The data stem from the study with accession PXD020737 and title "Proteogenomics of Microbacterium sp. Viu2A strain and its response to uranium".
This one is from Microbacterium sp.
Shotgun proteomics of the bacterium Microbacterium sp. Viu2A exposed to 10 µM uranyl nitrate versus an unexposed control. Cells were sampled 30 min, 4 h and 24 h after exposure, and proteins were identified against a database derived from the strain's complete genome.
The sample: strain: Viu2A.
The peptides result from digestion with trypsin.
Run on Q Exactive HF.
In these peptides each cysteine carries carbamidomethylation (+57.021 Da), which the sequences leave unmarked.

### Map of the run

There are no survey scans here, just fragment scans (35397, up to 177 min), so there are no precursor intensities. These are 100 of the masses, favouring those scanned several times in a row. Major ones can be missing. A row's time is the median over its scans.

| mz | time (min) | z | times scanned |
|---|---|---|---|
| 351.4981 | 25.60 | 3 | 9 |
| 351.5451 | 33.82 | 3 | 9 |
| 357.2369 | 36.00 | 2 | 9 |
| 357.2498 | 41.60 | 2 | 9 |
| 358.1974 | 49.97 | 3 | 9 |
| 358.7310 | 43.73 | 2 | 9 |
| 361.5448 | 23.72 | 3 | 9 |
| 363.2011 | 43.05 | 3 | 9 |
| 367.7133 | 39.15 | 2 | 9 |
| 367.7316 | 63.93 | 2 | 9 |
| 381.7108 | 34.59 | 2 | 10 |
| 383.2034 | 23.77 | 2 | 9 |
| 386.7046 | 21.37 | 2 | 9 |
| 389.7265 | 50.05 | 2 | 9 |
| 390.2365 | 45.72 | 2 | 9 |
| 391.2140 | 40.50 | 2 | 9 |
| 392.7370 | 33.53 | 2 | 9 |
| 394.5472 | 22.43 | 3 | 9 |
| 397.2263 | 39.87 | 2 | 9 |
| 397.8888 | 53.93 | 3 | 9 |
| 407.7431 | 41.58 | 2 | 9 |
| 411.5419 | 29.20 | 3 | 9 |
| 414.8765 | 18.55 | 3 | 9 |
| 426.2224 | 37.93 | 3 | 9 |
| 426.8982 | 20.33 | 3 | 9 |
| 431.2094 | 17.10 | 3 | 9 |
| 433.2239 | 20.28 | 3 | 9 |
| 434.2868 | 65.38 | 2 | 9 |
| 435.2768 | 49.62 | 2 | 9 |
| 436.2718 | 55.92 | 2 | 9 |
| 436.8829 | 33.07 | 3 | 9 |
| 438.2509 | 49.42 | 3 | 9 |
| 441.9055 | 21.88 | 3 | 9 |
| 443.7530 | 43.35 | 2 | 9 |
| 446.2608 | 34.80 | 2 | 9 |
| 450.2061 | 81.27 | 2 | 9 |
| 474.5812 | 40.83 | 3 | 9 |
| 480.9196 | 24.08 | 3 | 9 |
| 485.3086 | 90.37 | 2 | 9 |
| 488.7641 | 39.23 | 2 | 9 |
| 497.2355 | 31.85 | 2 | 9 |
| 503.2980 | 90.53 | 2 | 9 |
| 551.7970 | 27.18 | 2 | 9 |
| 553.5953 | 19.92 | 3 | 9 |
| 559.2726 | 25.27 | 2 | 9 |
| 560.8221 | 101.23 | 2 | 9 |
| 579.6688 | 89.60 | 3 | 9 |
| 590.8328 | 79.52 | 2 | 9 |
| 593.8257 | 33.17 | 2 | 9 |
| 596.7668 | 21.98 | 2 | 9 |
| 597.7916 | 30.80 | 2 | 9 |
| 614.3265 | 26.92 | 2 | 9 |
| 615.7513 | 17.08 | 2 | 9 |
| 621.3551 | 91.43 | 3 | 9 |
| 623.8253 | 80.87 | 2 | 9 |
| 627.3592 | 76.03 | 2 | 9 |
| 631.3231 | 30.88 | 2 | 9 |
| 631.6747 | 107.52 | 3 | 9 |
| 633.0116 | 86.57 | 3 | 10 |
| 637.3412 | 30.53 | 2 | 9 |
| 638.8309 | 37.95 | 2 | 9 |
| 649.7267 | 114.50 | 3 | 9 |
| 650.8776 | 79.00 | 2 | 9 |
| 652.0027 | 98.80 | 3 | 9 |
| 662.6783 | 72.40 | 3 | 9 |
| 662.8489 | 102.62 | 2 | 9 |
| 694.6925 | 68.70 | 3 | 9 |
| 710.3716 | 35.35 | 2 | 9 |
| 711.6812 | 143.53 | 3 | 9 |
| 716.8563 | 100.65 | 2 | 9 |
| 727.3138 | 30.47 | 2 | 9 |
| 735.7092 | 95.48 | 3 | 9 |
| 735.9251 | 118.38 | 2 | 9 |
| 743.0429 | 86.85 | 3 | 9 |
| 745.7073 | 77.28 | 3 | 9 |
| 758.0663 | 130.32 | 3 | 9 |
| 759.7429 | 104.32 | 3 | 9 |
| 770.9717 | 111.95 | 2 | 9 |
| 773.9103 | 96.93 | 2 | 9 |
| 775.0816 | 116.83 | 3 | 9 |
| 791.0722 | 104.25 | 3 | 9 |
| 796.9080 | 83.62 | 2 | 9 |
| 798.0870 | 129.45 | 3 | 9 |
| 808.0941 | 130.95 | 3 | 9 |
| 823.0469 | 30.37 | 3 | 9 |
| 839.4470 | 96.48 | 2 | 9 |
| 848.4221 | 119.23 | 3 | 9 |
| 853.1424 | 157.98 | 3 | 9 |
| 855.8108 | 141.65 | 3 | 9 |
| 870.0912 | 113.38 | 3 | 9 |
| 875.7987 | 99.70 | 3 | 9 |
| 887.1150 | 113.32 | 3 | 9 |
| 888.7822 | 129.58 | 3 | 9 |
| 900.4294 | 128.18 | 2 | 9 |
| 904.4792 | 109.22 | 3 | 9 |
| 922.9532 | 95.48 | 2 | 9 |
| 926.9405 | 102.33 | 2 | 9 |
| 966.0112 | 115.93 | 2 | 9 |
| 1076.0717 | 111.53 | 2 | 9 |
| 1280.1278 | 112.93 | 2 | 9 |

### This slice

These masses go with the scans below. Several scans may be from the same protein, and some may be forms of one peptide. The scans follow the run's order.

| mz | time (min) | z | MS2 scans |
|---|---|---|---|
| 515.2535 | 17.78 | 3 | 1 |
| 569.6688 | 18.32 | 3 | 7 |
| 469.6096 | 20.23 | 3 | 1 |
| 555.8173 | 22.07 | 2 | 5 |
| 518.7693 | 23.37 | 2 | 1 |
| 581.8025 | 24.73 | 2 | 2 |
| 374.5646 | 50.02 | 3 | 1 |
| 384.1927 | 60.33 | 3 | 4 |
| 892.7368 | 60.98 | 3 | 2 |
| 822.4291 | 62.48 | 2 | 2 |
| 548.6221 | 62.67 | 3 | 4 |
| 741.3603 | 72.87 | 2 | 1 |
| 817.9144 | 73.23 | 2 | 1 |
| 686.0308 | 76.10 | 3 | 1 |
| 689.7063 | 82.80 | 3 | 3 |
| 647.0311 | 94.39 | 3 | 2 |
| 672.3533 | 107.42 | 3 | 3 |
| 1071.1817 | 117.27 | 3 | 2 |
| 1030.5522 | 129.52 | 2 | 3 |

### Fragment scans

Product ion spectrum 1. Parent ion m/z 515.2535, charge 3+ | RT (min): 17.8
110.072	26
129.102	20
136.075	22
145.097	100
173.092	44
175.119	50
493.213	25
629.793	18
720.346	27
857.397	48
Ions assigned:
y1	175.119
y4	493.213
y6	720.346
y7	857.397
y10(2+)	629.793
b2	173.092
a2	145.097
Imm-H	110.072
Imm-Y	136.075
Top hit: TAITYHHQVGTCR (0.99)
From: FAD-dependent oxidoreductase (NMQ05_05860, A0ACD4B9B3, Microbacterium maritypicum)

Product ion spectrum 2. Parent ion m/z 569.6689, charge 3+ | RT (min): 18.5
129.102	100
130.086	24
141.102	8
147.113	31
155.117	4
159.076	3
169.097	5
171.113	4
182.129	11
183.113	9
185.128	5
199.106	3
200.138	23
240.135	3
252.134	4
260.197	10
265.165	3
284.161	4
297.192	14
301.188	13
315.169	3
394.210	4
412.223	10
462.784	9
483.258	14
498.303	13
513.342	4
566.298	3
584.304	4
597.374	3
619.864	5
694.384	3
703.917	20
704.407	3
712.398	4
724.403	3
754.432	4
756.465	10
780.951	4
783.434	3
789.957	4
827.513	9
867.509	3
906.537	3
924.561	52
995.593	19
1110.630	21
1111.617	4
Ions assigned:
y1	147.113
y2	260.197
y5	513.342
y7	756.465
y8	827.513
y9	924.561
y9(2+)	462.784
y10	995.593
y10(2+)	498.303
y11	1110.630
y12(2+)	619.864
y14(2+)	703.917
y15(2+)	754.432
y16(2+)	789.957
b2	200.138
b3	301.188
b6	597.374
b7	712.398
b8	783.434
b15(2+)	724.403
b16(2+)	780.951
y1-18	129.102
y1-17	130.086
y9-18	906.537
b2-18	182.129
b2-17	183.113
b3-17	284.161
b7-18	694.384
int PA-28	141.102
int AS	159.076
int PA	169.097
int TP-28	171.113
int TP	199.106
int APA	240.135
int PAK	297.192
int AKD	315.169
int PAKDA	483.258
Top hit: KATPAKDAPASRPGVLK (0.99)
From: 50S ribosomal protein L15 (rplO, A0ACD4B4E9, Microbacterium maritypicum)

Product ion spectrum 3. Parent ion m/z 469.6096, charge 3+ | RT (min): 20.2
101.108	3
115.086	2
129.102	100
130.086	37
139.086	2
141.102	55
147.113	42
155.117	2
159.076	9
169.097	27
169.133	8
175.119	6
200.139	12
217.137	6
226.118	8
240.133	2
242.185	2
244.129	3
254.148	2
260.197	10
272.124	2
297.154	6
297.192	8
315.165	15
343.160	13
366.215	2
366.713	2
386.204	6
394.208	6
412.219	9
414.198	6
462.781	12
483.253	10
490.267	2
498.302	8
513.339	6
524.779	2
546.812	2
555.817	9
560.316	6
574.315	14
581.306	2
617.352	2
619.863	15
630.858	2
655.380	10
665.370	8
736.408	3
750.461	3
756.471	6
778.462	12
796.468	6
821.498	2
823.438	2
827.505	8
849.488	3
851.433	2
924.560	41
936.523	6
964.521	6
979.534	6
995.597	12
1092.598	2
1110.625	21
Against scan 2, this peptide measures about 300.18 Da lighter. Recurring here: scan 2's y7, y8, y9, y9(2+), y10, y10(2+), y11 and y12(2+). Shifted by that mass, divided by the ion's charge: scan 2's b6 to 297.192 (b3 here), b7 to 412.219 (b4 here), b8 to 483.253 (b5 here), b15(2+) to 574.315 (b12(2+) here), b16(2+) to 630.858 (b13(2+) here).
Ions assigned:
y1	147.113
y2	260.197
y5	513.339
y7	756.471
y8	827.505
y9	924.560
y9(2+)	462.781
y10	995.597
y10(2+)	498.302
y11	1110.625
y11(2+)	555.817
y12(2+)	619.863
y13(2+)	655.380
b2	169.097
b3	297.192
b4	412.219
b5	483.253
b11(2+)	524.779
b12(2+)	574.315
b13(2+)	630.858
y1-18	129.102
y1-17	130.086
y2-18	242.185
y11-18(2+)	546.812
b4-18	394.208
a2	141.102
int AS	159.076
int AK	200.139
int APA	240.133
int KD	244.129
int PGV	254.148
int AKD	315.165
int AKDA	386.204
Imm-K	101.108
Top hit: PAKDAPASRPGVLK (0.99)
From: 50S ribosomal protein L15 (rplO, A0ACD4B4E9, Microbacterium maritypicum)

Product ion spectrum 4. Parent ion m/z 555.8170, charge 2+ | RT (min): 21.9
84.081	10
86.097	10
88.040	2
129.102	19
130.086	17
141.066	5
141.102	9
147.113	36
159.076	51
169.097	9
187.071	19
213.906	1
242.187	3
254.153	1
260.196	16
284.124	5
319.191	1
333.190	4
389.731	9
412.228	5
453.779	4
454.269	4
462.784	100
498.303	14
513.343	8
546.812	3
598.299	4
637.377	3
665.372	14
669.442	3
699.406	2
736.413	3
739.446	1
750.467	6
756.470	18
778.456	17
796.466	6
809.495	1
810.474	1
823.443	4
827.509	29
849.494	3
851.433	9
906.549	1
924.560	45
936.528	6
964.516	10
Compared with scan 3, this peptide measures about 296.19 Da lighter. Recurring here: that scan's y1, y2, y5, y7, y8, y9, y9(2+) and y10(2+). Shifted by that mass: that scan's b5 to 187.071 (b2 here).
Ions assigned:
y1	147.113
y2	260.196
y5	513.343
y6	669.442
y7	756.470
y8	827.509
y9	924.560
y9(2+)	462.784
y10(2+)	498.303
b2	187.071
b3	284.124
b6	598.299
b9	851.433
b10	964.516
y1-18	129.102
y1-17	130.086
y2-18	242.187
y7-17	739.446
y8-18	809.495
y8-17	810.474
y9-18	906.549
y9-18(2+)	453.779
y9-17(2+)	454.269
a1	88.040
a2	159.076
a9	823.443
a10	936.528
precursor-18(2+)	546.812
int AP-28	141.102
int AP	169.097
int PASR	412.228
Imm-K-17	84.081
Imm-L/I	86.097
Top hit: DAPASRPGVLK (0.99)
From: 50S ribosomal protein L15 (rplO, A0ACD4B4E9, Microbacterium maritypicum)

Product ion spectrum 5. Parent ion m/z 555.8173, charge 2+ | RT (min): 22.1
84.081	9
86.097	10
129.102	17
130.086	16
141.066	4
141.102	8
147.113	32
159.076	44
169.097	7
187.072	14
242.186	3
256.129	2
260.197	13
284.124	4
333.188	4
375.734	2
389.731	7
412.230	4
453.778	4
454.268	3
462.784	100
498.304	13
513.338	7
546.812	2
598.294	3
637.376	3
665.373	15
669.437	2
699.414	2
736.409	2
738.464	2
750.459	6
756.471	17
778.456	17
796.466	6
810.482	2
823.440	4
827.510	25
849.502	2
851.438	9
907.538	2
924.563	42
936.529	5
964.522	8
The same precursor as scan 4 and at about the same time. Shared peaks include scan 4's y2, y5, y6, y7, y8, y9, y9(2+) and y10(2+).
Ions assigned:
y1	147.113
y2	260.197
y5	513.338
y6	669.437
y7	756.471
y8	827.510
y9	924.563
y9(2+)	462.784
y10(2+)	498.304
b2	187.072
b3	284.124
b6	598.294
b9	851.438
b10	964.522
y1-18	129.102
y1-17	130.086
y2-18	242.186
y7-18	738.464
y8-17	810.482
y9-17	907.538
y9-18(2+)	453.778
y9-17(2+)	454.268
a2	159.076
a3	256.129
a9	823.440
a10	936.529
precursor-18(2+)	546.812
int AP-28	141.102
int AP	169.097
int PASR	412.230
Imm-K-17	84.081
Imm-L/I	86.097
Top hit: DAPASRPGVLK (0.99)
From: 50S ribosomal protein L15 (rplO, A0ACD4B4E9, Microbacterium maritypicum)

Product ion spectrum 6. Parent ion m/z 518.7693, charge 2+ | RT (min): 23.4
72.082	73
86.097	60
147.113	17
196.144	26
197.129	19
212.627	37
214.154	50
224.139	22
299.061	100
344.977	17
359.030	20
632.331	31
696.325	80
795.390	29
Ions assigned:
y1	147.113
y6	696.325
y7	795.390
b2-18	224.139
a2	214.154
Imm-V	72.082
Imm-L/I	86.097
Top hit: QLVAEM[Oxidation]TTK (0.90)
From: Phenylacetic acid degradation bifunctional protein PaaZ (paaZ, A0AAD3X1Q4, Microbacterium maritypicum)

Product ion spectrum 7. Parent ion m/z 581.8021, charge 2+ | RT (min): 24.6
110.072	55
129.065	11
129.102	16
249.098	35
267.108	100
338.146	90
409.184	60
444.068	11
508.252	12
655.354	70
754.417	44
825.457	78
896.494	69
Ions assigned:
y7	655.354
y8	754.417
y9	825.457
y10	896.494
b2	267.108
b3	338.146
b4	409.184
b5	508.252
b2-18	249.098
int GA	129.065
Imm-H	110.072
Top hit: [Acetyl]-SHAAVGAPGTPR (0.90)
From: Transport permease protein (F6W70_05845, A0A4Y4B4N5, Microbacterium maritypicum)

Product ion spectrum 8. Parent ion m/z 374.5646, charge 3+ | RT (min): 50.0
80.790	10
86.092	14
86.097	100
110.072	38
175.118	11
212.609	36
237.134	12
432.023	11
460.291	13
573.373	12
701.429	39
Ions assigned:
y1	175.118
y4	460.291
y5	573.373
y6	701.429
int VH	237.134
Imm-L/I	86.097
Imm-H	110.072
Top hit: LAVHQLLATR (0.90)
From: Transcription antitermination factor NusB (PWF71_08155, A0AAJ6ARH7, Microbacterium maritypicum)

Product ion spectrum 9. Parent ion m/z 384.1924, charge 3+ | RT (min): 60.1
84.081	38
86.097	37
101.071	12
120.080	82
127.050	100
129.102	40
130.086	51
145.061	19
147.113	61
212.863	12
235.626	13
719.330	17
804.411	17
Ions assigned:
y1	147.113
y1-18	129.102
y1-17	130.086
Imm-K-17	84.081
Imm-Q	101.071
Top hit: KTEQSSDVEK (0.60)
From: NAD-dependent dehydratase (MTE01_07840, A0A4Y3QIW8, Microbacterium testaceum), if the peptide is right

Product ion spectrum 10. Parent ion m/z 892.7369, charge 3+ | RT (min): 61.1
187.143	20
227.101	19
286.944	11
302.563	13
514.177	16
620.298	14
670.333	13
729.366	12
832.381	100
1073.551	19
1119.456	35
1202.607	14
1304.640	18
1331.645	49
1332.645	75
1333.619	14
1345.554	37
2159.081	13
Ions assigned:
y6	620.298
y8	832.381
y11	1119.456
y13	1345.554
b9	1073.551
b10	1202.607
b11	1331.645
a2	187.143
int EP	227.101
int PEGDD	514.177
b11+i	1332.645
Top hit: TIDRPVLYDEEPEGDDPDSEATGR (0.90)
From: Amino acid transporter (MLI01_03140, A0A4Y4B3H6, Microbacterium maritypicum)

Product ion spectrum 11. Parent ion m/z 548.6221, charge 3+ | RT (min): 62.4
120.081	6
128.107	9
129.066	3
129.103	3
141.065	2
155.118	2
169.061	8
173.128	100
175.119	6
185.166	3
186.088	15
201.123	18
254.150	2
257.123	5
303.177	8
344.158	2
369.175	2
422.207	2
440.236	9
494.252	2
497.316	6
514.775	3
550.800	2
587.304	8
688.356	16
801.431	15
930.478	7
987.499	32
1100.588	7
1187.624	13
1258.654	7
Ions assigned:
y1	175.119
y2	303.177
y3	440.236
y4	587.304
y5	688.356
y6	801.431
y7	930.478
y8	987.499
y8(2+)	494.252
y9	1100.588
y9(2+)	550.800
y10	1187.624
y11	1258.654
b2	201.123
b4-17	369.175
a2	173.128
int GQ	186.088
int GQA	257.123
int GQAS	344.158
Imm-F	120.081
Top hit: TVGQASLGELTFHQR (0.99)
From: Phenylacetic acid degradation bifunctional protein PaaZ (paaZ, A0AAD3X1Q4, Microbacterium maritypicum)

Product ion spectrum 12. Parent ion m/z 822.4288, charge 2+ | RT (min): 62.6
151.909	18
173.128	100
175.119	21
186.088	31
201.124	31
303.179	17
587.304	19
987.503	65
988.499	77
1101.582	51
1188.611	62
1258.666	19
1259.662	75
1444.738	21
The same neutral mass as scan 11, at another charge and at about the same time. The peaks in common include scan 11's b2, y1, y2, y4, y8 and y11.
Ions assigned:
y1	175.119
y2	303.179
y4	587.304
y8	987.503
y11	1258.666
b2	201.124
a2	173.128
int GQ	186.088
y8+i	988.499
Top hit: TVGQASLGELTFHQR (0.90)
From: Phenylacetic acid degradation bifunctional protein PaaZ (paaZ, A0AAD3X1Q4, Microbacterium maritypicum)

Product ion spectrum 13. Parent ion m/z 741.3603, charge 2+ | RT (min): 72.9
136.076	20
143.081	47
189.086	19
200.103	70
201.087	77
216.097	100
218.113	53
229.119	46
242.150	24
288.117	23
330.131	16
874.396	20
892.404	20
Ions assigned:
y2	218.113
b2	143.081
b3	242.150
b9	892.404
y2-18	200.103
y2-17	201.087
y3-17	288.117
b9-18	874.396
int TS	189.086
int SQ	216.097
int VE	229.119
int EEA	330.131
Imm-Y	136.076
Top hit: AAVEEAGYTLATSQA (0.90)
From: HMA domain-containing protein (MLI01_32100, A0A4Y4B8W7, Microbacterium maritypicum)

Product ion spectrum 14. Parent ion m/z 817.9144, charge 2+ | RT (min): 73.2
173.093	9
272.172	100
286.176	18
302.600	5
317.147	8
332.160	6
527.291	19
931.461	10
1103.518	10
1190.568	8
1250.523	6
Ions assigned:
y2	272.172
y9	931.461
y12	1190.568
int TA	173.093
int PYA	332.160
Top hit: LPYASTAFVSPGGDPR (0.60)
From: Transcription antitermination factor NusB (PWF71_08155, A0AAJ6ARH7, Microbacterium maritypicum), if the peptide is right

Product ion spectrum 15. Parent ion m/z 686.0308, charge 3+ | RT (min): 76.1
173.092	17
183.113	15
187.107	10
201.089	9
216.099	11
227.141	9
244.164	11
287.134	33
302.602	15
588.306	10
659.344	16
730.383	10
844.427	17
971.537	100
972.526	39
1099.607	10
Ions assigned:
b9	971.537
Top hit: NSGTAKLLWAADLDPGTPTK (0.60)
From: Uncharacterized protein (NS220_17640, A0A147ESL3, Microbacterium testaceum), if the peptide is right

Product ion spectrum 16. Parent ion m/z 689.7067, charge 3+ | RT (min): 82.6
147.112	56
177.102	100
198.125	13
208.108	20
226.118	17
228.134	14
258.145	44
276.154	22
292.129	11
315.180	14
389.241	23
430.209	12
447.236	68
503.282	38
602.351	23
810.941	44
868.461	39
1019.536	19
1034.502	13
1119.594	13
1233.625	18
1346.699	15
Ions assigned:
y1	147.112
y2	276.154
y3	389.241
y4	503.282
y5	602.351
y13(2+)	810.941
b4	447.236
y2-18	258.145
b3-18	315.180
b4-17	430.209
a2	177.102
int QV	228.134
int YQ	292.129
Top hit: GFKNPFRVEYQVVNLEK (0.90)
From: 50S ribosomal protein L15 (rplO, A0ACD4B4E9, Microbacterium maritypicum)

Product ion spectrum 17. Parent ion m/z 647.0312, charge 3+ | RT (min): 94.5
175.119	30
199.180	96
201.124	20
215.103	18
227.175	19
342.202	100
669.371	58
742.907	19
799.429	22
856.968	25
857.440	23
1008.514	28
Ions assigned:
y1	175.119
y12(2+)	669.371
y13(2+)	742.907
y14(2+)	799.429
y15(2+)	856.968
b2	227.175
b3	342.202
y9-17	1008.514
a2	199.180
Top hit: LLDLFAQLPSDQRAPVR (0.90)
From: Tetratricopeptide repeat protein (NMQ05_09540, A0ACD4B1L1, Microbacterium maritypicum)

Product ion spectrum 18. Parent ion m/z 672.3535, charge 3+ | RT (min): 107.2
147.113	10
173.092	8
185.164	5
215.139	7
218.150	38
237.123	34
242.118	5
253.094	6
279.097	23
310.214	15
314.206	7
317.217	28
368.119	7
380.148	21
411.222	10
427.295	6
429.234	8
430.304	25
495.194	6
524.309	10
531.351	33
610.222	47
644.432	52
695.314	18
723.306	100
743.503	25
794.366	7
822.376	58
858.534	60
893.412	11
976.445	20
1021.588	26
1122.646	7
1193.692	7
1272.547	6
Ions assigned:
y1	147.113
y2	218.150
y3	317.217
y4	430.304
y5	531.351
y6	644.432
y7	743.503
y8	858.534
y9	1021.588
y10	1122.646
y11	1193.692
b4	495.194
b5	610.222
b6	723.306
b7	822.376
b8	893.412
b11	1272.547
y6-17(2+)	314.206
b9-18	976.445
a6	695.314
int AT	173.092
int LT	215.139
int HD	253.094
int YD	279.097
int HDD	368.119
int TYD	380.148
int VLTL	427.295
int DVLT	429.234
Top hit: NQHDDIVATYDVLTLVAK (0.99)
From: Phenylacetic acid degradation bifunctional protein PaaZ (paaZ, A0AAD3X1Q4, Microbacterium maritypicum)

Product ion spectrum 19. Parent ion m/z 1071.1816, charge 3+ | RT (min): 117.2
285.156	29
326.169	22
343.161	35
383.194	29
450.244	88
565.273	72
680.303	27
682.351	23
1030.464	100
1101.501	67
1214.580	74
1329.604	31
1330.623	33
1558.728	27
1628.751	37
Ions assigned:
y4	450.244
y5	565.273
y6	680.303
y10	1030.464
y11	1101.501
y12	1214.580
y13	1329.604
y16	1628.751
b4	285.156
int PLD	326.169
int DVQ	343.161
Top hit: AAAAEGPLDVQAQFDVADLDLAGGHVDDAFGR (0.90)
From: Tetratricopeptide repeat protein (NMQ05_09540, A0ACD4B1L1, Microbacterium maritypicum)

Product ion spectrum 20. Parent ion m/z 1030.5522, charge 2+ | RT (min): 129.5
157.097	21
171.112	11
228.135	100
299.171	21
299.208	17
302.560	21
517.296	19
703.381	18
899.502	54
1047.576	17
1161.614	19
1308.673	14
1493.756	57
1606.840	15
Ions assigned:
y5	517.296
y6	703.381
y8	899.502
b2	157.097
b3	228.135
b11	1161.614
int VA	171.112
int AVQ	299.171
Top hit: GVAVQINAFNFPVWGALEK (0.90)
From: Phenylacetic acid degradation bifunctional protein PaaZ (paaZ, A0AAD3X1Q4, Microbacterium maritypicum)

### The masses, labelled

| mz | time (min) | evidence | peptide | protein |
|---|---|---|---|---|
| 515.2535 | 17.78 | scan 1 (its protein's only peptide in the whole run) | TAITYHHQVGTCR | FAD-dependent oxidoreductase (A0ACD4B9B3) (rests on one peptide) |
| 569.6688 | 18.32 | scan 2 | KATPAKDAPASRPGVLK | rplO |
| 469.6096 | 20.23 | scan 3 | PAKDAPASRPGVLK | rplO |
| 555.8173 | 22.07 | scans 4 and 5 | DAPASRPGVLK | rplO |
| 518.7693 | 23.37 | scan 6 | QLVAEM[Oxidation]TTK | paaZ |
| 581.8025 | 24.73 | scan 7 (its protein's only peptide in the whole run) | [Acetyl]-SHAAVGAPGTPR | Transport permease protein (A0A4Y4B4N5) (rests on one peptide) |
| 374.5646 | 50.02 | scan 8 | LAVHQLLATR | Transcription antitermination factor NusB (A0AAJ6ARH7) |
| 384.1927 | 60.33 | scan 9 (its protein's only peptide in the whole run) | KTEQSSDVEK (uncertain) | NAD-dependent dehydratase (A0A4Y3QIW8), if the peptide is right (rests on one peptide) |
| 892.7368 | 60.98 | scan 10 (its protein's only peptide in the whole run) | TIDRPVLYDEEPEGDDPDSEATGR | Amino acid transporter (A0A4Y4B3H6) (rests on one peptide) |
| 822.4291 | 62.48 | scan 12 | TVGQASLGELTFHQR | paaZ |
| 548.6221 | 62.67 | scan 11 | TVGQASLGELTFHQR | paaZ |
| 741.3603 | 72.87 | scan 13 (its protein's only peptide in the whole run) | AAVEEAGYTLATSQA | HMA domain-containing protein (A0A4Y4B8W7) (rests on one peptide) |
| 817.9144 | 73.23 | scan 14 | LPYASTAFVSPGGDPR (uncertain) | Transcription antitermination factor NusB (A0AAJ6ARH7), if the peptide is right |
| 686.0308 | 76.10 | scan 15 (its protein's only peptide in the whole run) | NSGTAKLLWAADLDPGTPTK (uncertain) | Uncharacterized protein (A0A147ESL3), if the peptide is right (rests on one peptide) |
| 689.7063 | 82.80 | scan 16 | GFKNPFRVEYQVVNLEK | rplO |
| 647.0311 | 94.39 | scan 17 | LLDLFAQLPSDQRAPVR | Tetratricopeptide repeat protein (A0ACD4B1L1) |
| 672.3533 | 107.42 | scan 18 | NQHDDIVATYDVLTLVAK | paaZ |
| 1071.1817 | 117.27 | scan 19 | AAAAEGPLDVQAQFDVADLDLAGGHVDDAFGR | Tetratricopeptide repeat protein (A0ACD4B1L1) |
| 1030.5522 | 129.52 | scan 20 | GVAVQINAFNFPVWGALEK | paaZ |

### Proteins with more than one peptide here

- Scans 2, 3, 4, 5 and 16: 4 peptides of 50S ribosomal protein L15 (rplO, A0ACD4B4E9, Microbacterium maritypicum). These scans cover residues 55-71 and 132-148 of its 211 residues.
- Scans 6, 11, 12, 18 and 20: 4 peptides of Phenylacetic acid degradation bifunctional protein PaaZ (paaZ, A0AAD3X1Q4, Microbacterium maritypicum). These scans cover residues 53-67, 152-170, 285-293 and 671-688 of its 693 residues.
- Scans 17 and 19: 2 peptides of Tetratricopeptide repeat protein (NMQ05_09540, A0ACD4B1L1, Microbacterium maritypicum). These scans cover residues 230-278 of its 307 residues.